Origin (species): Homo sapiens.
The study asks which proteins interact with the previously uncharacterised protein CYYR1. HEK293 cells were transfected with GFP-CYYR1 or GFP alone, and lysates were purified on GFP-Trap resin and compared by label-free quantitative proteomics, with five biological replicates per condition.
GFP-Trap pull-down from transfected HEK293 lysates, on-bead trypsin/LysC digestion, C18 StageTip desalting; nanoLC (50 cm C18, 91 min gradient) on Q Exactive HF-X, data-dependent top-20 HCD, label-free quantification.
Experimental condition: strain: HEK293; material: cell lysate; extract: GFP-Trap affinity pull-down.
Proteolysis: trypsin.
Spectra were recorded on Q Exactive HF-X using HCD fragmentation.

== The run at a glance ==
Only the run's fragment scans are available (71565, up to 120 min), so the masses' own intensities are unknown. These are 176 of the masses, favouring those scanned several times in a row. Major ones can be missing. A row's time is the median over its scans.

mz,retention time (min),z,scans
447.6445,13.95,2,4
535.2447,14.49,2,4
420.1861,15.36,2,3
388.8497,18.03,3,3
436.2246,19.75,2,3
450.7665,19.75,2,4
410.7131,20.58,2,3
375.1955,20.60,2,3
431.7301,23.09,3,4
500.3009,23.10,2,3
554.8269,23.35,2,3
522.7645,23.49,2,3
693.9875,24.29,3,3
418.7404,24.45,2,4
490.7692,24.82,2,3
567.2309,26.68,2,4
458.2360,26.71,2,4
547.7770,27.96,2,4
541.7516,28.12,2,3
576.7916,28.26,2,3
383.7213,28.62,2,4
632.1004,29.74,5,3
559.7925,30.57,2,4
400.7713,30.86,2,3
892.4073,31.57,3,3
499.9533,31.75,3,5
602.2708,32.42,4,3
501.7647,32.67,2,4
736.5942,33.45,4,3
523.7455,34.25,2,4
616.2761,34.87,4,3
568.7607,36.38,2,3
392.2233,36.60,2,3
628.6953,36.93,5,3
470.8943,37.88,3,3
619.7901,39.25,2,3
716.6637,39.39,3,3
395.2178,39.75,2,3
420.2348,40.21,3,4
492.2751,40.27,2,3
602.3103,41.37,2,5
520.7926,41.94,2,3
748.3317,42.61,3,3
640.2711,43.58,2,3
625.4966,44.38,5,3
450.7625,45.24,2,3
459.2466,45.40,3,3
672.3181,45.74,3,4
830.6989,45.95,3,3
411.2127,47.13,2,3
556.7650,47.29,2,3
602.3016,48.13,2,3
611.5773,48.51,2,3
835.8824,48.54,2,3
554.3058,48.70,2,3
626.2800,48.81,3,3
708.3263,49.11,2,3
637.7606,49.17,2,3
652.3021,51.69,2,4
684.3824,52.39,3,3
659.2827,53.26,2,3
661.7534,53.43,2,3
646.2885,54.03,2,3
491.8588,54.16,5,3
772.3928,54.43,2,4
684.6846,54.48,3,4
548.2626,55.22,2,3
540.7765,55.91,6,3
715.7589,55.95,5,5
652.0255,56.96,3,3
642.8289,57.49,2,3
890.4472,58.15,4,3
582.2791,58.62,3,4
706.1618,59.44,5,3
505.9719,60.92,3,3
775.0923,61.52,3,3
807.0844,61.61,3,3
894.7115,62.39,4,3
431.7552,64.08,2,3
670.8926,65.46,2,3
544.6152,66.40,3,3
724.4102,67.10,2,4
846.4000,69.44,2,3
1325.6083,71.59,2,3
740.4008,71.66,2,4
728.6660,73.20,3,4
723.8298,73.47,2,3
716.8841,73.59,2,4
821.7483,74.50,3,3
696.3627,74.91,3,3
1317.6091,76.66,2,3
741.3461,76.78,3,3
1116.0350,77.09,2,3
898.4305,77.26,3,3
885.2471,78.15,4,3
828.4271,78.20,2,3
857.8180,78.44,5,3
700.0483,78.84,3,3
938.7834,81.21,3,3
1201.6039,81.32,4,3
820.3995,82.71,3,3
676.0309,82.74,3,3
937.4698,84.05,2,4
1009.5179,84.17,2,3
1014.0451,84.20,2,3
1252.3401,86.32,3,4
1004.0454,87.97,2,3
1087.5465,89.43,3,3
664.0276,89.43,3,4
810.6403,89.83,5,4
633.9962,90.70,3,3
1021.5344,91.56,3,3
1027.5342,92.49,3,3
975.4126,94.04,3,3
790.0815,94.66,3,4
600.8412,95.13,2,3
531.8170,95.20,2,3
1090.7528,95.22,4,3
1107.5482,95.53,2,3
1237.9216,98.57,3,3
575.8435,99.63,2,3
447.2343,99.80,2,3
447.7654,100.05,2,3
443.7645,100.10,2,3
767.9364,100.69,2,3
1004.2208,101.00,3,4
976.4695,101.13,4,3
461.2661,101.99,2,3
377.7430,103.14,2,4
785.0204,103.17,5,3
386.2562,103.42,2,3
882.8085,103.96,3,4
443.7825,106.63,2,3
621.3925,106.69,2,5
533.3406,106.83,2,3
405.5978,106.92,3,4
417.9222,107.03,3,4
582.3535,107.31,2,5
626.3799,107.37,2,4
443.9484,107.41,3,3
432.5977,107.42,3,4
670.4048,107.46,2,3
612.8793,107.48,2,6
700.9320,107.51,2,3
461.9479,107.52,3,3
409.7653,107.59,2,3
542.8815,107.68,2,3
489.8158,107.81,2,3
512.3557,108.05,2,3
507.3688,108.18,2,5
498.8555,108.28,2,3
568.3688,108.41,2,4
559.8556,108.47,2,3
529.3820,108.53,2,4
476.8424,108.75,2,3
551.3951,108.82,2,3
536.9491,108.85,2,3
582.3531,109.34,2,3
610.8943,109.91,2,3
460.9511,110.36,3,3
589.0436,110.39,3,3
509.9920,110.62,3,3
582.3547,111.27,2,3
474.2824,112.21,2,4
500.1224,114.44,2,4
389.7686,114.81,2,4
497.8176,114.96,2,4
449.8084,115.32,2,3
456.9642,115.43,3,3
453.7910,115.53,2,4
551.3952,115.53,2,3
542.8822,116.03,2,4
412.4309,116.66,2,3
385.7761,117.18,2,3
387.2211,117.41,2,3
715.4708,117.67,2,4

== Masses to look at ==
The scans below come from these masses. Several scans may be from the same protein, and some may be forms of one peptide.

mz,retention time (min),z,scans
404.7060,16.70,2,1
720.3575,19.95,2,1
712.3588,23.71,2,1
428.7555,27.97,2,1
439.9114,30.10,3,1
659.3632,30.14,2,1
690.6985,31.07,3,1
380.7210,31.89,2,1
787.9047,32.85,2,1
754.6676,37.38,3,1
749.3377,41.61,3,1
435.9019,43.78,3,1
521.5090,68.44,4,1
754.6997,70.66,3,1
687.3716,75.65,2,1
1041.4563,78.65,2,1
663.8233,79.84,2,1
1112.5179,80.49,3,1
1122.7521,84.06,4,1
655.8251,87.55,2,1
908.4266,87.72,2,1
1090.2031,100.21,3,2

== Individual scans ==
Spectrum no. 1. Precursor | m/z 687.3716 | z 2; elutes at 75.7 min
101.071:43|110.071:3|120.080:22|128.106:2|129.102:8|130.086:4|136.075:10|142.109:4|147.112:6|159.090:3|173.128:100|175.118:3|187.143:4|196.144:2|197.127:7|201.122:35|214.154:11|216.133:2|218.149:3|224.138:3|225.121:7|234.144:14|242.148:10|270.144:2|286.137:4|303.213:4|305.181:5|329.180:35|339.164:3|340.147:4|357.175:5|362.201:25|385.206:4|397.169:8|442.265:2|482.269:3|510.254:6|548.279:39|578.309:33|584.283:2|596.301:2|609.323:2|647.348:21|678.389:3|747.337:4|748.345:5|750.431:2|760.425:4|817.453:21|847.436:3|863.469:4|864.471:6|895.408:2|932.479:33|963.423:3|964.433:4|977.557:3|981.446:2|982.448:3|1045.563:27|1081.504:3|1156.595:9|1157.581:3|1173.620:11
Proposed sequence: SIQLDGLVWGASK (prob. 0.99)
Source protein: Elongation factor 1-delta (EEF1D, P29692)
Labelled peaks:
mz,ion
101.071,imm Q
129.102,y1-18
130.086,y1-17
147.112,y1
159.090,imm W
173.128,a2
201.122,b2
214.154,int IQ-28
216.133,y2-18
234.144,y2
242.148,int IQ
286.137,int LDG
305.181,y3
329.180,b3
357.175,int QLD
362.201,y4
385.206,int DGLV
442.265,b4
548.279,y5
578.309,y11-18(2+)
596.301,b6-18
647.348,y6
760.425,y7
817.453,y8
932.479,y9
1045.563,y10
1156.595,y11-17
1173.620,y11

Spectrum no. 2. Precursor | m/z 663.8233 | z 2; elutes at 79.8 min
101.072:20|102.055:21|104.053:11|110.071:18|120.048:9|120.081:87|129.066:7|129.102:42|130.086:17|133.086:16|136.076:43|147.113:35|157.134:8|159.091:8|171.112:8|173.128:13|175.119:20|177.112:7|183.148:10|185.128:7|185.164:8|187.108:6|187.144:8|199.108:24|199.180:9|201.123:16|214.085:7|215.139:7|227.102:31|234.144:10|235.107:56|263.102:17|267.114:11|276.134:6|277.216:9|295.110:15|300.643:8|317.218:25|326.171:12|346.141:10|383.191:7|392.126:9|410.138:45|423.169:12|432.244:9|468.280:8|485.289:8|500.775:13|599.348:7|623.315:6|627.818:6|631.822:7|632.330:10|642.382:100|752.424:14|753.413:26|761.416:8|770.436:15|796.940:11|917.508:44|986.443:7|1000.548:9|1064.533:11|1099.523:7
Proposed sequence: DFM[Oxidation]FQPLDGLK (prob. 0.99)
Source protein: Disks large-associated protein 5 (DLGAP5, Q15398)
Labelled peaks:
mz,ion
101.072,imm Q
104.053,imm M
120.081,imm F
129.102,y1-18
130.086,y1-17
147.113,y1
171.112,int GL
235.107,a2
263.102,b2
267.114,int FM[Oxidation]-28
276.134,int FQ
295.110,int FM[Oxidation]
317.218,y3
326.171,int PLD
346.141,b3-64
383.191,int PLDG
392.126,b3-18
410.138,b3
423.169,int M[Oxidation]FQ
432.244,y4
631.822,precursor-64(2+)
642.382,y6
752.424,y7-18
753.413,y7-17
770.436,y7
917.508,y8
1000.548,y9-64
1064.533,y9

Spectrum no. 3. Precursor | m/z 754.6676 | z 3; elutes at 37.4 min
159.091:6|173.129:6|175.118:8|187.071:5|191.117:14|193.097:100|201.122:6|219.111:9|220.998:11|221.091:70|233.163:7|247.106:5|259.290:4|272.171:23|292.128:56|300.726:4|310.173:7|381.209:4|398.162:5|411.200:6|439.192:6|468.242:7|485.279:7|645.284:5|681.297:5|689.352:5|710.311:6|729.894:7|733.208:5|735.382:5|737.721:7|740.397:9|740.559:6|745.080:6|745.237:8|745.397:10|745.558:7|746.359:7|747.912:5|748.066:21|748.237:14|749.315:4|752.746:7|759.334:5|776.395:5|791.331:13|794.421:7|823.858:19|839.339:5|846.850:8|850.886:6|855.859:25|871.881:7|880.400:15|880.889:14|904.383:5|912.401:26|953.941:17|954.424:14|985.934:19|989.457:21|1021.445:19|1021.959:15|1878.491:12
Proposed sequence: GYAFIEYEHERDM[Oxidation]HSAYK (prob. 0.99)
Source protein: U1 small nuclear ribonucleoprotein 70 kDa (SNRNP70, P08621)
Labelled peaks:
mz,ion
191.117,int AF-28
193.097,a2
219.111,int AF
221.091,b2
292.128,b3
310.173,y2
381.209,y3
411.200,a4
439.192,b4
468.242,y4
645.284,y10(2+)
759.334,y12-64(2+)
791.331,y12(2+)
823.858,y13-64(2+)
846.850,y13-18(2+)
855.859,y13(2+)
880.400,y14-64(2+)
912.401,y14(2+)
985.934,y15(2+)
989.457,y16-64(2+)
1021.445,y16(2+)

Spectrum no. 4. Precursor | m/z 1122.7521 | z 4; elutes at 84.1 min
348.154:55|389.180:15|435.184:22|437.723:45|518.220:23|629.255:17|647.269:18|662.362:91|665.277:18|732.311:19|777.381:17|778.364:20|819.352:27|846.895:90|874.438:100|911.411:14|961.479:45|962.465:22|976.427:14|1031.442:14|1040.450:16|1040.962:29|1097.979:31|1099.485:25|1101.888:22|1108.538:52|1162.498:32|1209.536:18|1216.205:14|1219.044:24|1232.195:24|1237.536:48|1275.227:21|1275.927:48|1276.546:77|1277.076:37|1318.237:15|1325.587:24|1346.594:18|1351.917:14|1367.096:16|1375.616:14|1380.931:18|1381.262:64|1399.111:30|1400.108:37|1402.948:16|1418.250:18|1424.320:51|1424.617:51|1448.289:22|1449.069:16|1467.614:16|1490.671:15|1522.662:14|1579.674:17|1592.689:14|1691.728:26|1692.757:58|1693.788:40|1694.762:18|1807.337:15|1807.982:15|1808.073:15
Proposed sequence: FAESTEISELSHNFVM[Oxidation]VNLEDEEEPKDEDFSPDGGYIPR (prob. 0.99)
Source protein: Thioredoxin domain-containing protein 12 (TXNDC12, O95881)
Labelled peaks:
mz,ion
348.154,b3
435.184,b4
437.723,y8(2+)
518.220,b5-18
647.269,b6-18
662.362,y6
665.277,b6
732.311,y19(3+)
777.381,y7
778.364,b7
846.895,y15(2+)
874.438,y8
911.411,y16(2+)
961.479,y9
976.427,b9-18
1031.442,y18-18(2+)
1040.450,y18(2+)
1097.979,y19(2+)
1108.538,y10
1162.498,y20(2+)
1219.044,y21(2+)
1237.536,y32(3+)
1275.227,y33(3+)
1318.237,y34(3+)
1325.587,y23(2+)
1380.931,y36(3+)
1381.262,y36(3+) isotope
1399.111,y24(2+)
1467.614,y13
1692.757,y15

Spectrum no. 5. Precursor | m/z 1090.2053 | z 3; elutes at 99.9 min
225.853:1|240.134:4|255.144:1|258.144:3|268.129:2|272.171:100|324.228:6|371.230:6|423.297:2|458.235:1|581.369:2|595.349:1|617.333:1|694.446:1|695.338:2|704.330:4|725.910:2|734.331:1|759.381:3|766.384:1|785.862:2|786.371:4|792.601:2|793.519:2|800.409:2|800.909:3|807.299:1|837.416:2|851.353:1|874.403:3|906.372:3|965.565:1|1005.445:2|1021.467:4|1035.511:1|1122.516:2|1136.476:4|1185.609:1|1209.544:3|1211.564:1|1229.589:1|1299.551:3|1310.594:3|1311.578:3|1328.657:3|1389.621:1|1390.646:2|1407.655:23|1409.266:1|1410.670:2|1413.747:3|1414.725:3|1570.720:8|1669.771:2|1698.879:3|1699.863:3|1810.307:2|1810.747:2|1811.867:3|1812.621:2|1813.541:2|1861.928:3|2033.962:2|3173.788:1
Proposed sequence: EKIPIIVGDYGPMWVYPTSTFDCVVADPR (prob. 0.99)
Source protein: Sorting nexin-9 (SNX9, Q9Y5X1)
Labelled peaks:
mz,ion
240.134,b2-18
255.144,y2-17
258.144,b2
272.171,y2
324.228,int IPI
371.230,b3
423.297,int PIIV
458.235,y4
581.369,b5
694.446,b6
695.338,y13-18(2+)
704.330,y13(2+)
759.381,y7
785.862,y14(2+)
793.519,b7
800.409,b14(2+)
800.909,b14(2+) isotope
874.403,y8
965.565,b9
1021.467,y9
1122.516,y10
1209.544,y11
1310.594,y12
1389.621,y13-18
1390.646,y13-17
1407.655,y13
1413.747,b13
1570.720,y14
1669.771,y15
1698.879,b15
1861.928,b16

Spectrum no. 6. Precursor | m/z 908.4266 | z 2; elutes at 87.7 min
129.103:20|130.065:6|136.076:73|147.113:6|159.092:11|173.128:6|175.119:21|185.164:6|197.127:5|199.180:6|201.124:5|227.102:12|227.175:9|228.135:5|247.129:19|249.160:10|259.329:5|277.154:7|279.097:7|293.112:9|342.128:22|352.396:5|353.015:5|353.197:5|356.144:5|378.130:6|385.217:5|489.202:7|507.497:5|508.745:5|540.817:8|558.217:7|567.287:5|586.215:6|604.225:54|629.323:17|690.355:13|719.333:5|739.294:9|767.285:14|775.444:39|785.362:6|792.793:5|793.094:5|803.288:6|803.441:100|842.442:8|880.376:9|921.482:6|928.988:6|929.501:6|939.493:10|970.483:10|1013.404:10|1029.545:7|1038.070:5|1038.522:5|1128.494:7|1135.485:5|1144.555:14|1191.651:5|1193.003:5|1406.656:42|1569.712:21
Proposed sequence: IDRTFGIPEDFDYID (prob. 0.99)
Source protein: Meiotic nuclear division protein 1 homolog (MND1, Q9BWT6)
Labelled peaks:
mz,ion
136.076,imm Y
201.124,a2
247.129,y2
342.128,int PED
378.130,int DFD
385.217,b3
604.225,int PEDFD
690.355,b6
767.285,int PEDFDY
775.444,a7
785.362,b13(2+)
803.441,b7
1013.404,y8
1029.545,b9
1144.555,b10
1406.656,b12
1569.712,b13

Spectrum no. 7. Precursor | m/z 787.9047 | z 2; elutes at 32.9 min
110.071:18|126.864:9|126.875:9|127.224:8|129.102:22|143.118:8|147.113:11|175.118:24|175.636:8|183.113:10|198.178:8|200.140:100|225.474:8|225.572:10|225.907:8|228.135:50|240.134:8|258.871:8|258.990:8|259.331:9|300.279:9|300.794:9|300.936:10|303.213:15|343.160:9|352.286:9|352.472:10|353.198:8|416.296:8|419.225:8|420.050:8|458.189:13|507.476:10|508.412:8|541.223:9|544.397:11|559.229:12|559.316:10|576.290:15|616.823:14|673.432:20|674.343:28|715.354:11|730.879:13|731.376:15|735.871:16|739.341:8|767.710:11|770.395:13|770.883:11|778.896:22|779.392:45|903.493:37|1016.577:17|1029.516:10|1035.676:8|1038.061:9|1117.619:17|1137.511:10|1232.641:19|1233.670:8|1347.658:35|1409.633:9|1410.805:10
Proposed sequence: NLDDTIDDEKLRK (prob. 0.99)
Source protein: Polyadenylate-binding protein 4 (PABPC4, Q13310)
Labelled peaks:
mz,ion
129.102,y1-18
147.113,y1
200.140,a2
228.135,b2
303.213,y2
343.160,b3
416.296,y3
458.189,b4
541.223,b5-18
544.397,y4
559.229,b5
559.316,y9(2+)
616.823,y10(2+)
673.432,y5
674.343,y11(2+)
730.879,y12(2+)
731.376,y12(2+) isotope
778.896,precursor-18(2+)
779.392,precursor-17(2+)
903.493,y7
1016.577,y8
1117.619,y9
1232.641,y10
1347.658,y11

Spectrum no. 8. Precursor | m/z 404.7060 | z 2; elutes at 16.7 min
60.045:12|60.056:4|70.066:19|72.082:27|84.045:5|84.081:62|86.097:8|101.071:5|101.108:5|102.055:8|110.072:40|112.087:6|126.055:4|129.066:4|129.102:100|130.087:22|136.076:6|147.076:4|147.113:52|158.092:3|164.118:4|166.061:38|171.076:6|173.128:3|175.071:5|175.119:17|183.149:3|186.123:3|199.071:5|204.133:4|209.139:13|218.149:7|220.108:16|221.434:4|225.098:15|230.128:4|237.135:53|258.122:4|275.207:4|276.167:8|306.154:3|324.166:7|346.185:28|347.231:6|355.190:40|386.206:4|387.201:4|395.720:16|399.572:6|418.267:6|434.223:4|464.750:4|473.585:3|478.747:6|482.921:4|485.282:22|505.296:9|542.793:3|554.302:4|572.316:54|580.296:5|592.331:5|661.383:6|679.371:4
Proposed sequence: ESSSASLK (prob. 0.90)
Source protein: 5'-3' exoribonuclease 1 (XRN1, Q8IZH2)
Labelled peaks:
mz,ion
60.045,imm S
84.045,imm E-18
84.081,imm K-17
86.097,imm L/I
101.108,imm K
102.055,a1
129.102,y1-18
130.087,y1-17
147.113,y1
199.071,b2-18
347.231,y3
418.267,y4
505.296,y5
592.331,y6
679.371,y7

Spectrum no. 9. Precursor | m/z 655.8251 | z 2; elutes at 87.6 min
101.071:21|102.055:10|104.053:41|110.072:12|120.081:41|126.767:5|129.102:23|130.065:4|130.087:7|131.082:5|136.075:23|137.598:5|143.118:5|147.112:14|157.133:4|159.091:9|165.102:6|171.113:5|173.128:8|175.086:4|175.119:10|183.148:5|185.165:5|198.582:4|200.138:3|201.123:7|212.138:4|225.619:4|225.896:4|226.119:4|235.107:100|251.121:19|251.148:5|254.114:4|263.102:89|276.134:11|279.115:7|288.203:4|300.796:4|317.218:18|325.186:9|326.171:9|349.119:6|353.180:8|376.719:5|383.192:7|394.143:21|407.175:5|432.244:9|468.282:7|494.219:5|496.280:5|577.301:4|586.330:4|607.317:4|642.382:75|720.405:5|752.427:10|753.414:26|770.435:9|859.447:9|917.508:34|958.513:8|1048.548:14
Relative to scan 2, this peptide measures about 16.00 Da lighter. Shared peaks include scan 2's b2, y1, y3, y4, y6, y7 and y8. Moved by the same mass: scan 2's b3 to 394.143, y9 to 1048.548.
Proposed sequence: DFMFQPLDGLK (prob. 0.99)
Source protein: Disks large-associated protein 5 (DLGAP5, Q15398)
Labelled peaks:
mz,ion
101.071,imm Q
104.053,imm M
120.081,imm F
129.102,y1-18
130.087,y1-17
143.118,int GL-28
147.112,y1
171.113,int GL
226.119,int QP
235.107,a2
251.121,int FM-28
263.102,b2
276.134,int FQ
279.115,int FM
317.218,y3
326.171,int PLD
376.719,y7-18(2+)
383.192,int PLDG
394.143,b3
407.175,int MFQ
432.244,y4
642.382,y6
752.427,y7-18
753.414,y7-17
770.435,y7
917.508,y8
1048.548,y9

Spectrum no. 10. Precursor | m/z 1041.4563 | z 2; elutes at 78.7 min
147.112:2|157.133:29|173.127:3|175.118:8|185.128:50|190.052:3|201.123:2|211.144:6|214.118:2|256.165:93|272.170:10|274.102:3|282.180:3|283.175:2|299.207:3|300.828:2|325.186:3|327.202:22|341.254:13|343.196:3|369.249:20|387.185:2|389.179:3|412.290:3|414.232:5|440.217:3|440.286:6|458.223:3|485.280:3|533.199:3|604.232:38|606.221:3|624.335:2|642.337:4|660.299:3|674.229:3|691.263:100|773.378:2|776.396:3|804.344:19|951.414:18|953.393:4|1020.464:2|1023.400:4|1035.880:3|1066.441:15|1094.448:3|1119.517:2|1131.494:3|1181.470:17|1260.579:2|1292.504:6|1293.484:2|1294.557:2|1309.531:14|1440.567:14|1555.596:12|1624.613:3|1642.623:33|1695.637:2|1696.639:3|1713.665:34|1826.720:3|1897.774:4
Proposed sequence: AIAIASDMQD[Dehydrated]DFISP[Oxidation]CGACR (prob. 0.40) / something else (prob. 0.60)
Source protein: Cytidine deaminase (CDA, P32320), if the peptide is right
Labelled peaks:
mz,ion
157.133,a2
173.127,int IS-28
175.118,y1
185.128,b2
201.123,int IS
256.165,b3
274.102,int ASD
341.254,a4
343.196,int AIAS
369.249,b4
387.185,int IASD
412.290,a5
440.286,b5
624.335,b7-18
642.337,b7
691.263,y7-18
773.378,b8
804.344,y8-18
951.414,y9-18
1066.441,y10-18
1181.470,y11
1292.504,y12-17
1309.531,y12
1440.567,y13
1555.596,y14
1624.613,y15-18
1642.623,y15
1695.637,y16-18
1696.639,y16-17
1713.665,y16
1897.774,y18

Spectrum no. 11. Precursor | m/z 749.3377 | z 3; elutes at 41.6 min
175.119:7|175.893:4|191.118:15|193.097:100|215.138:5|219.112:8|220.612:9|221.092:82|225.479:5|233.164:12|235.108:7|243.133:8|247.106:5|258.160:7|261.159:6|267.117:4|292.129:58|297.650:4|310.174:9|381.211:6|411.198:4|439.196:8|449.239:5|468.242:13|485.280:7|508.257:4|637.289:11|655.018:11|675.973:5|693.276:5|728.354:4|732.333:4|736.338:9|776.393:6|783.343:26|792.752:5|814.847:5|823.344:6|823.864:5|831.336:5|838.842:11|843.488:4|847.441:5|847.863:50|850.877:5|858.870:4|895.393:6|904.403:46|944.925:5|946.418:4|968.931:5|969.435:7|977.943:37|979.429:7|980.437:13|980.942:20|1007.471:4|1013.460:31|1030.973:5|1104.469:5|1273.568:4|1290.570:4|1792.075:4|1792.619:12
Against scan 3, the neutral mass is about 15.99 Da lighter. The peaks in common include that scan's b2, b3, b4, y2, y3 and y4. Shifted by that mass, divided by the ion's charge: that scan's y10(2+) to 637.289, y12(2+) to 783.343, y13(2+) to 847.863, y14(2+) to 904.403, y15(2+) to 977.943.
Proposed sequence: GYAFIEYEHERDMHSAYK (prob. 0.99)
Source protein: U1 small nuclear ribonucleoprotein 70 kDa (SNRNP70, P08621)
Labelled peaks:
mz,ion
191.118,int AF-28
193.097,a2
215.138,int IE-28
219.112,int AF
221.092,b2
233.164,int FI-28
235.108,int YA
243.133,int IE
261.159,int FI
292.129,b3
310.174,y2
381.211,y3
439.196,b4
468.242,y4
637.289,y10(2+)
675.973,y16(3+)
736.338,y6
783.343,y12(2+)
847.863,y13(2+)
895.393,y14-18(2+)
904.403,y14(2+)
969.435,y15-17(2+)
977.943,y15(2+)
1007.471,y8
1013.460,y16(2+)
1273.568,y10

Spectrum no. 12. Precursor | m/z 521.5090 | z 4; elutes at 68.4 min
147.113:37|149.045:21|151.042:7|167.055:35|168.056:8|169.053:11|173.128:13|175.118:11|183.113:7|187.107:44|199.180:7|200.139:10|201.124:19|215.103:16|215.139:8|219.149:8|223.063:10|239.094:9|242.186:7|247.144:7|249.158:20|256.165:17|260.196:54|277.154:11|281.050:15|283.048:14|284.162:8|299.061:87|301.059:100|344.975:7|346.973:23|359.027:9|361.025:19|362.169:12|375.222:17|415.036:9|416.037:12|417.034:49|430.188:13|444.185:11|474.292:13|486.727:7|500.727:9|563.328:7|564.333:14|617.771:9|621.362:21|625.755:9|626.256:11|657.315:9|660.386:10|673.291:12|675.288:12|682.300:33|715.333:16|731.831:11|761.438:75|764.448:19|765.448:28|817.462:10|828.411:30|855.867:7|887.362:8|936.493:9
Proposed sequence: LSDFDREHFSEVFVDLK (prob. 0.99)
Source protein: 5'-3' exoribonuclease 1 (XRN1, Q8IZH2)
Labelled peaks:
mz,ion
147.113,y1
173.128,a2
183.113,b2-18
201.124,b2
242.186,y2-18
260.196,y2
362.169,int FVD
375.222,y3
474.292,y4
500.727,b8(2+)
617.771,b10(2+)
621.362,y5
657.315,y16(3+)
673.291,b11-18(2+)
682.300,b11(2+)
731.831,b12(2+)
936.493,y8

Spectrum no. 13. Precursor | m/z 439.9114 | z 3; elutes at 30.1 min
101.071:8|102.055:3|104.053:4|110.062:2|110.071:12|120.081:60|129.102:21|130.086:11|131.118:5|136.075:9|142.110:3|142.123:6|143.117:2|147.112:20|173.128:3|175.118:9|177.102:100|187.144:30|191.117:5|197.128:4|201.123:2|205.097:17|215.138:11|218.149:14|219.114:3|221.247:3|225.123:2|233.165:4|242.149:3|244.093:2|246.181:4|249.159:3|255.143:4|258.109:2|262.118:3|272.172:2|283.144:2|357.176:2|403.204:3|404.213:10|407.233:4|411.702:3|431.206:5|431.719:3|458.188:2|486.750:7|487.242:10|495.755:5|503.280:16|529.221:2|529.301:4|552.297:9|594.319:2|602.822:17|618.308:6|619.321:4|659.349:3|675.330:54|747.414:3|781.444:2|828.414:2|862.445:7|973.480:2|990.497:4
Proposed sequence: ITLQDKQNMVK (prob. 0.99)
Source protein: Sorting nexin-9 (SNX9, Q9Y5X1)
Labelled peaks:
mz,ion
101.071,imm Q
104.053,imm M
129.102,y1-18
130.086,y1-17
147.112,y1
187.144,a2
197.128,b2-18
215.138,b2
246.181,y2
357.176,int LQD
431.719,y7(2+)
486.750,y8-18(2+)
487.242,y8-17(2+)
495.755,y8(2+)
552.297,y9(2+)
602.822,y10(2+)
619.321,y5
747.414,y6
862.445,y7
973.480,y8-17
990.497,y8
Apparently also in the isolation window: GFGDVGEAK [z=2] - b2 205.097, y2 218.149, b3 262.118, y4 404.213, y5 503.280, y6 618.308, y7 675.330

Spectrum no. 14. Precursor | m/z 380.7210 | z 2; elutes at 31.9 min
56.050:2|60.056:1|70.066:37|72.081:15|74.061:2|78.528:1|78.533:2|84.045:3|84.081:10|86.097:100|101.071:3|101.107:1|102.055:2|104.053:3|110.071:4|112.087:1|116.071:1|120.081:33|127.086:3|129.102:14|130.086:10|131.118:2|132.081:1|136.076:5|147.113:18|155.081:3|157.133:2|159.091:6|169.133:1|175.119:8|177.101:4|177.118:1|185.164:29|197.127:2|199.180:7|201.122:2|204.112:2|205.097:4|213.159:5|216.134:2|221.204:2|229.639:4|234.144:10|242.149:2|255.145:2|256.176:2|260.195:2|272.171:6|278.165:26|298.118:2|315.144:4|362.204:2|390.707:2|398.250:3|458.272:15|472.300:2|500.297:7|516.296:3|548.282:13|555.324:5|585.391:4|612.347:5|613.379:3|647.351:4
Relative to scan 1, this peptide measures about 613.30 Da lighter. The peaks in common include scan 1's y1, y2, y4, y5 and y6.
Proposed sequence: LVWGASK (prob. 0.98)
Source protein: Elongation factor 1-delta (EEF1D, P29692)
Labelled peaks:
mz,ion
72.081,imm V
84.081,imm K-17
86.097,imm L/I
101.107,imm K
129.102,y1-18
130.086,y1-17
147.113,y1
159.091,imm W
185.164,a2
213.159,b2
216.134,y2-18
234.144,y2
315.144,int WGA
362.204,y4
548.282,y5
647.351,y6

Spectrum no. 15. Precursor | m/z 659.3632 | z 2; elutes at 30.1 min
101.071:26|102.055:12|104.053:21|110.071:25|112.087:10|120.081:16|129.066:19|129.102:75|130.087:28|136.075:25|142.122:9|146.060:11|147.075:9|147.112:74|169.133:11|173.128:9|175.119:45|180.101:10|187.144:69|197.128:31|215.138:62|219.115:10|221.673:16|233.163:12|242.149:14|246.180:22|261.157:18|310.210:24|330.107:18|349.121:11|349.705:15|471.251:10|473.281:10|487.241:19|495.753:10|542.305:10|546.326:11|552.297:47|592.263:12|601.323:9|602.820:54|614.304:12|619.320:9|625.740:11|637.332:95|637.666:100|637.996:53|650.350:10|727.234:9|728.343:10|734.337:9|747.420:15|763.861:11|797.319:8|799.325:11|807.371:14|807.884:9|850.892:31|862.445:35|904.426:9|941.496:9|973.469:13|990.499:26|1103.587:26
The same neutral mass as scan 13, at another charge and at about the same time. Recurring here: that scan's y2, y5, y6, y7, y8, y8(2+), y9(2+) and y10(2+).
Proposed sequence: ITLQDKQNMVK (prob. 0.99)
Source protein: Sorting nexin-9 (SNX9, Q9Y5X1)
Labelled peaks:
mz,ion
101.071,imm Q
104.053,imm M
129.102,y1-18
130.087,y1-17
147.112,y1
187.144,a2
197.128,b2-18
215.138,b2
242.149,int LQ
246.180,y2
310.210,b3-18
471.251,b8(2+)
487.241,y8-17(2+)
495.753,y8(2+)
552.297,y9(2+)
602.820,y10(2+)
619.320,y5
650.350,precursor-18(2+)
747.420,y6
862.445,y7
941.496,b8
973.469,y8-17
990.499,y8
1103.587,y9

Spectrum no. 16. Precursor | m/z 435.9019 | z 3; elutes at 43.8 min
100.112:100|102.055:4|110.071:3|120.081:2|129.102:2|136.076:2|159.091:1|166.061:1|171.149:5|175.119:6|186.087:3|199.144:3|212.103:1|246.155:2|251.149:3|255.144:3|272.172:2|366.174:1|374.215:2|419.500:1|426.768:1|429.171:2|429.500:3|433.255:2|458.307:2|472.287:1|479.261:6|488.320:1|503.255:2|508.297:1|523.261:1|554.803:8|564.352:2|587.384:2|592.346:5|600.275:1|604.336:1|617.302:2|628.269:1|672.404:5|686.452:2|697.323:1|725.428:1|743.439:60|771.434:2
Proposed sequence: IHIDLPNEQAR (prob. 0.90)
Source protein: 26S proteasome regulatory subunit 10B (PSMC6, P62333)
Labelled peaks:
mz,ion
102.055,imm E
110.071,imm H
175.119,y1
246.155,y2
251.149,b2
374.215,y3
479.261,b4
503.255,y4
564.352,a5
592.346,b5
600.275,y5-17
617.302,y5
697.323,y6-17

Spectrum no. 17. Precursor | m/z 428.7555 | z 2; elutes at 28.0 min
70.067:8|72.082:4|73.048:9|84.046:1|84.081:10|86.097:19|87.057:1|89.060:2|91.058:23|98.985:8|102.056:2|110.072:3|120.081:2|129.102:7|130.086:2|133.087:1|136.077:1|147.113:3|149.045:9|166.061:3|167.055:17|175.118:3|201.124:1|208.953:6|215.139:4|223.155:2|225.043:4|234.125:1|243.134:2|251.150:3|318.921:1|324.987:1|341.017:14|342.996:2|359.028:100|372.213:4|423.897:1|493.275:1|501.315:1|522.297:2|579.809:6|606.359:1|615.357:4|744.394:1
Proposed sequence: IHIFAQK (prob. 0.90)
Source protein: Zinc finger protein RFP (TRIM27, P14373)
Labelled peaks:
mz,ion
84.081,imm K-17
86.097,imm L/I
110.072,imm H
120.081,imm F
129.102,y1-18
130.086,y1-17
147.113,y1
223.155,a2
251.150,b2
372.213,y6(2+)
493.275,y4
606.359,y5

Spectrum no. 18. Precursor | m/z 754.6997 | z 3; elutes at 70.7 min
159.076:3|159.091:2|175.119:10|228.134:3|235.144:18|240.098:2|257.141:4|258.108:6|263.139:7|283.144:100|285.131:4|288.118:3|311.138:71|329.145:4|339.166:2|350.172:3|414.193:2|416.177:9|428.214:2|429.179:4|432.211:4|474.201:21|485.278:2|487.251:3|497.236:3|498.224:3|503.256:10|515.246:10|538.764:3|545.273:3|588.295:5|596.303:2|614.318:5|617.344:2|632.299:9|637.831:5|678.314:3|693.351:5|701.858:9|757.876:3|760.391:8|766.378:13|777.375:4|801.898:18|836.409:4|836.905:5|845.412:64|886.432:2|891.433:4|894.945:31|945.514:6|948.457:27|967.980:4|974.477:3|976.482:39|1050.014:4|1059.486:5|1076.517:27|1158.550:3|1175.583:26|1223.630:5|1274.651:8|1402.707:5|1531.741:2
Proposed sequence: YFYVSAEQVVQGMKEAQER (prob. 0.99)
Source protein: Thioredoxin domain-containing protein 12 (TXNDC12, O95881)
Labelled peaks:
mz,ion
159.076,int SA
175.119,y1
228.134,int QV
235.144,int YV-28
240.098,int EQ-18
258.108,int EQ
263.139,int YV
283.144,a2
288.118,int SAE
311.138,b2
329.145,int AEQ
350.172,int YVS
416.177,int SAEQ
428.214,int AEQV
474.201,b3
497.236,int FYVS
503.256,y4
538.764,y9(2+)
588.295,y10(2+)
632.299,y5
637.831,y11(2+)
693.351,y12-17(2+)
701.858,y12(2+)
760.391,y6
766.378,y13(2+)
801.898,y14(2+)
836.409,y15-18(2+)
836.905,y15-17(2+)
845.412,y15(2+)
886.432,y16-17(2+)
891.433,y7
894.945,y16(2+)
948.457,y8
976.482,y17(2+)
1050.014,y18(2+)
1059.486,y9-17
1076.517,y9
1158.550,y10-17
1175.583,y10
1274.651,y11
1402.707,y12
1531.741,y13

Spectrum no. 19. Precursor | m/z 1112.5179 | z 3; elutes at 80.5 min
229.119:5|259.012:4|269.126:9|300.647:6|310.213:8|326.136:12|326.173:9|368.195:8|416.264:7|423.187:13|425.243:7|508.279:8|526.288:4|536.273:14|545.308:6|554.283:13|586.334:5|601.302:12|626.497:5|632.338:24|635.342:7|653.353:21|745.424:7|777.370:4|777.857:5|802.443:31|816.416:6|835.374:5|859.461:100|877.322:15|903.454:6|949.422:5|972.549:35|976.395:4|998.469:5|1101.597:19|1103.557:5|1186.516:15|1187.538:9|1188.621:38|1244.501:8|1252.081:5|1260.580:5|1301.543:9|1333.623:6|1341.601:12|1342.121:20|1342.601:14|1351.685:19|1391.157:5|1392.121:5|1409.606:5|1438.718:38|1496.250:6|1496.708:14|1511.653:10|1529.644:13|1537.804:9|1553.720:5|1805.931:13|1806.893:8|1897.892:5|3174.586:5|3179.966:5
Proposed sequence: EVDPLVYNMSHEDPGN[Deamidated]VSYSEIGGLSEQIR (prob. 0.70) / EVDPLVYN[Deamidated]MSHEDPGNVSYSEIGGLSEQIR (prob. 0.15) / something else (prob. 0.15)
These differ only in where the modification sits.
Source protein: 26S proteasome regulatory subunit 10B (PSMC6, P62333)
Labelled peaks for the leading candidate:
mz,ion
229.119,b2
310.213,int PLV
326.136,b3-18
326.173,int DPL
416.264,y3
423.187,b4-18
425.243,int VDPL
526.288,a5
536.273,b5-18
545.308,y4
554.283,b5
632.338,y5
635.342,b6-18
653.353,b6
745.424,y6
802.443,y7
816.416,b7
859.461,y8
949.422,b17(2+)
972.549,y9
1101.597,y10
1188.621,y11
1260.580,y23(2+)
1342.121,y24(2+)
1351.685,y12
1438.718,y13
1496.708,y27(2+)
1511.653,b13-18
1529.644,b13
1537.804,y14
1806.893,y17

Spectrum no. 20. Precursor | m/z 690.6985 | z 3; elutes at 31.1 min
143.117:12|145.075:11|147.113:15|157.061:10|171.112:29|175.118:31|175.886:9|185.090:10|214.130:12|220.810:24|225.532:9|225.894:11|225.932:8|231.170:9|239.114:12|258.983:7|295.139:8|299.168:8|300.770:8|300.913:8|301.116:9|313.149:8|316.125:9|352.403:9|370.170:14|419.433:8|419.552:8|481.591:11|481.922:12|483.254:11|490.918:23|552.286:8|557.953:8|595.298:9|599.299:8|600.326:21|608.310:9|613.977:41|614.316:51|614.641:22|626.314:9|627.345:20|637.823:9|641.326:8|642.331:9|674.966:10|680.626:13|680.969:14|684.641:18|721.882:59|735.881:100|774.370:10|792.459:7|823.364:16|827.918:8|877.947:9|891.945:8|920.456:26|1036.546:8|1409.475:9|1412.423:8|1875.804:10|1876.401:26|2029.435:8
Proposed sequence: GRPPRTPSGSHSGPVPSQGLV (prob. 0.90)
Source protein: Probable ATP-dependent RNA helicase DDX49 (DDX49, Q9Y6V7)
Labelled peaks:
mz,ion
214.130,b2
231.170,y2
600.326,y6
637.823,b13(2+)
735.881,b15(2+)
827.918,b17(2+)
891.945,b18(2+)
920.456,b19(2+)

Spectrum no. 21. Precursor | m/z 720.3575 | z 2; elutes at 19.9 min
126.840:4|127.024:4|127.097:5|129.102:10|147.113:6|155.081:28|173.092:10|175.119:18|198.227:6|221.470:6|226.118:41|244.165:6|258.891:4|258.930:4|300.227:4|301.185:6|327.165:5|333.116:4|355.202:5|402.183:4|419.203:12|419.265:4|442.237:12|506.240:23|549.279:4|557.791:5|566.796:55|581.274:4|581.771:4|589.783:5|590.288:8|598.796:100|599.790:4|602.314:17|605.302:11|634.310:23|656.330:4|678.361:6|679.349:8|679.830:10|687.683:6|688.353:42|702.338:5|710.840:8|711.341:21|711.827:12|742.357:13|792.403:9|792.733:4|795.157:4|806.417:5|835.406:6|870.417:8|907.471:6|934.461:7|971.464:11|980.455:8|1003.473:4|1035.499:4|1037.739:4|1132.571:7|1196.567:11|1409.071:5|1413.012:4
Proposed sequence: ATAPQTQHVSPM[Oxidation]R (prob. 0.99)
Source protein: Elongation factor 1-delta (EEF1D, P29692)
Labelled peaks:
mz,ion
155.081,b2-18
173.092,b2
175.119,y1
226.118,b3-18
327.165,int PQT
402.183,y3-17
419.203,y3
442.237,y4-64
506.240,y4
589.783,y10-18(2+)
590.288,y10-17(2+)
598.796,y10(2+)
602.314,y11-64(2+)
605.302,y5
634.310,y11(2+)
678.361,y6-64
688.353,precursor-64(2+)
711.341,precursor-18(2+)
711.827,precursor-17(2+)
742.357,y6
806.417,y7-64
835.406,b8
870.417,y7
907.471,y8-64
934.461,b9
971.464,y8
1003.473,b10-18
1132.571,y10-64
1196.567,y10

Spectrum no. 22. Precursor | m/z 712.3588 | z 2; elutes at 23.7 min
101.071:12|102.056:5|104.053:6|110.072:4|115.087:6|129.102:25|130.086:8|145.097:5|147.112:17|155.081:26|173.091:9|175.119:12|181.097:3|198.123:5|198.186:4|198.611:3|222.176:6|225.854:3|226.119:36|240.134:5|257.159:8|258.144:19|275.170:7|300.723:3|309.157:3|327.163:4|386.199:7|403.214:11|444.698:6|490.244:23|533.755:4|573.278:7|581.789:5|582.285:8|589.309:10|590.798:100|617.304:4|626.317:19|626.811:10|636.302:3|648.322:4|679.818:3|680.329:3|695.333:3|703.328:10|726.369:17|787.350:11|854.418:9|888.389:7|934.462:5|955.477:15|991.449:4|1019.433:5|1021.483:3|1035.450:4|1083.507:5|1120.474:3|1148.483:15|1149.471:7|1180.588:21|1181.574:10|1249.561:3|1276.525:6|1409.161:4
Compared with scan 21, the neutral mass is about 16.00 Da lighter. The peaks in common include scan 21's b2, b9 and y1. Shifted by that mass: scan 21's y3 to 403.214, y4 to 490.244, y5 to 589.309, y6 to 726.369, y7 to 854.418.
Proposed sequence: ATAPQTQHVSPMR (prob. 0.99)
Source protein: Elongation factor 1-delta (EEF1D, P29692)
Labelled peaks:
mz,ion
101.071,imm Q
104.053,imm M
110.072,imm H
145.097,a2
155.081,b2-18
173.091,b2
175.119,y1
226.119,b3-18
309.157,int PQT-18
327.163,int PQT
403.214,y3
490.244,y4
533.755,y9-17(2+)
581.789,y10-18(2+)
582.285,y10-17(2+)
589.309,y5
590.798,y10(2+)
617.304,y11-18(2+)
626.317,y11(2+)
680.329,b7-18
726.369,y6
854.418,y7
934.462,b9
955.477,y8
1180.588,y10
Apparently also in the isolation window: SRWNQDTMEQK [z=2] - y1 147.112, y2 275.170, y5 636.302, b6 787.350, b7 888.389, b8 1019.433, b9 1148.483

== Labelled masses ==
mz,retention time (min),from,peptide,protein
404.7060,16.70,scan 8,ESSSASLK,XRN1
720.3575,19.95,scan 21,ATAPQTQHVSPM[Oxidation]R,EEF1D
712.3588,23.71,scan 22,ATAPQTQHVSPMR,EEF1D
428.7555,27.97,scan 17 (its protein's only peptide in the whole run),IHIFAQK,TRIM27 (rests on one peptide)
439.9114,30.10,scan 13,ITLQDKQNMVK,SNX9
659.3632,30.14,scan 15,ITLQDKQNMVK,SNX9
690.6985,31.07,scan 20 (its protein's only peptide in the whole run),GRPPRTPSGSHSGPVPSQGLV,DDX49 (rests on one peptide)
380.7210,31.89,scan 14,LVWGASK,EEF1D
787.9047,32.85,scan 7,NLDDTIDDEKLRK,PABPC4
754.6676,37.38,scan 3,GYAFIEYEHERDM[Oxidation]HSAYK,SNRNP70
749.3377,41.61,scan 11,GYAFIEYEHERDMHSAYK,SNRNP70
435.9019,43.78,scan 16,IHIDLPNEQAR,PSMC6
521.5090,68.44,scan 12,LSDFDREHFSEVFVDLK,XRN1
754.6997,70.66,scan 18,YFYVSAEQVVQGMKEAQER,TXNDC12
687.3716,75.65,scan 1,SIQLDGLVWGASK,EEF1D
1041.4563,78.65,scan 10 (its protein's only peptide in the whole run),AIAIASDMQD[Dehydrated]DFISP[Oxidation]CGACR (only a guess),"CDA, if the peptide is right (rests on one peptide)"
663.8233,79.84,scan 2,DFM[Oxidation]FQPLDGLK,DLGAP5
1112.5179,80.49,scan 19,EVDPLVYNMSHEDPGN[Deamidated]VSYSEIGGLSEQIR (site uncertain),PSMC6
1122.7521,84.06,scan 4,FAESTEISELSHNFVM[Oxidation]VNLEDEEEPKDEDFSPDGGYIPR,TXNDC12
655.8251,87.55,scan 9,DFMFQPLDGLK,DLGAP5
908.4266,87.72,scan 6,IDRTFGIPEDFDYID,MND1
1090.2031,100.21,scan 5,EKIPIIVGDYGPMWVYPTSTFDCVVADPR,SNX9

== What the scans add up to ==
- Scans 1, 14, 21 and 22: 3 peptides of Elongation factor 1-delta (EEF1D, P29692). These scans cover residues 124-136 and 220-232 of its 281 residues.
- Scans 4 and 18: 2 peptides of Thioredoxin domain-containing protein 12 (TXNDC12, O95881). These scans cover residues 76-114 and 139-157 of its 172 residues.
- Scans 5, 13 and 15: 2 peptides of Sorting nexin-9 (SNX9, Q9Y5X1). These scans cover residues 230-258 and 529-539 of its 595 residues.
- Scans 8 and 12: 2 peptides of 5'-3' exoribonuclease 1 (XRN1, Q8IZH2). These scans cover residues 343-359 and 1648-1655 of its 1706 residues.
- Scans 16 and 19: 2 peptides of 26S proteasome regulatory subunit 10B (PSMC6, P62333). These scans cover residues 114-143 and 299-309 of its 389 residues.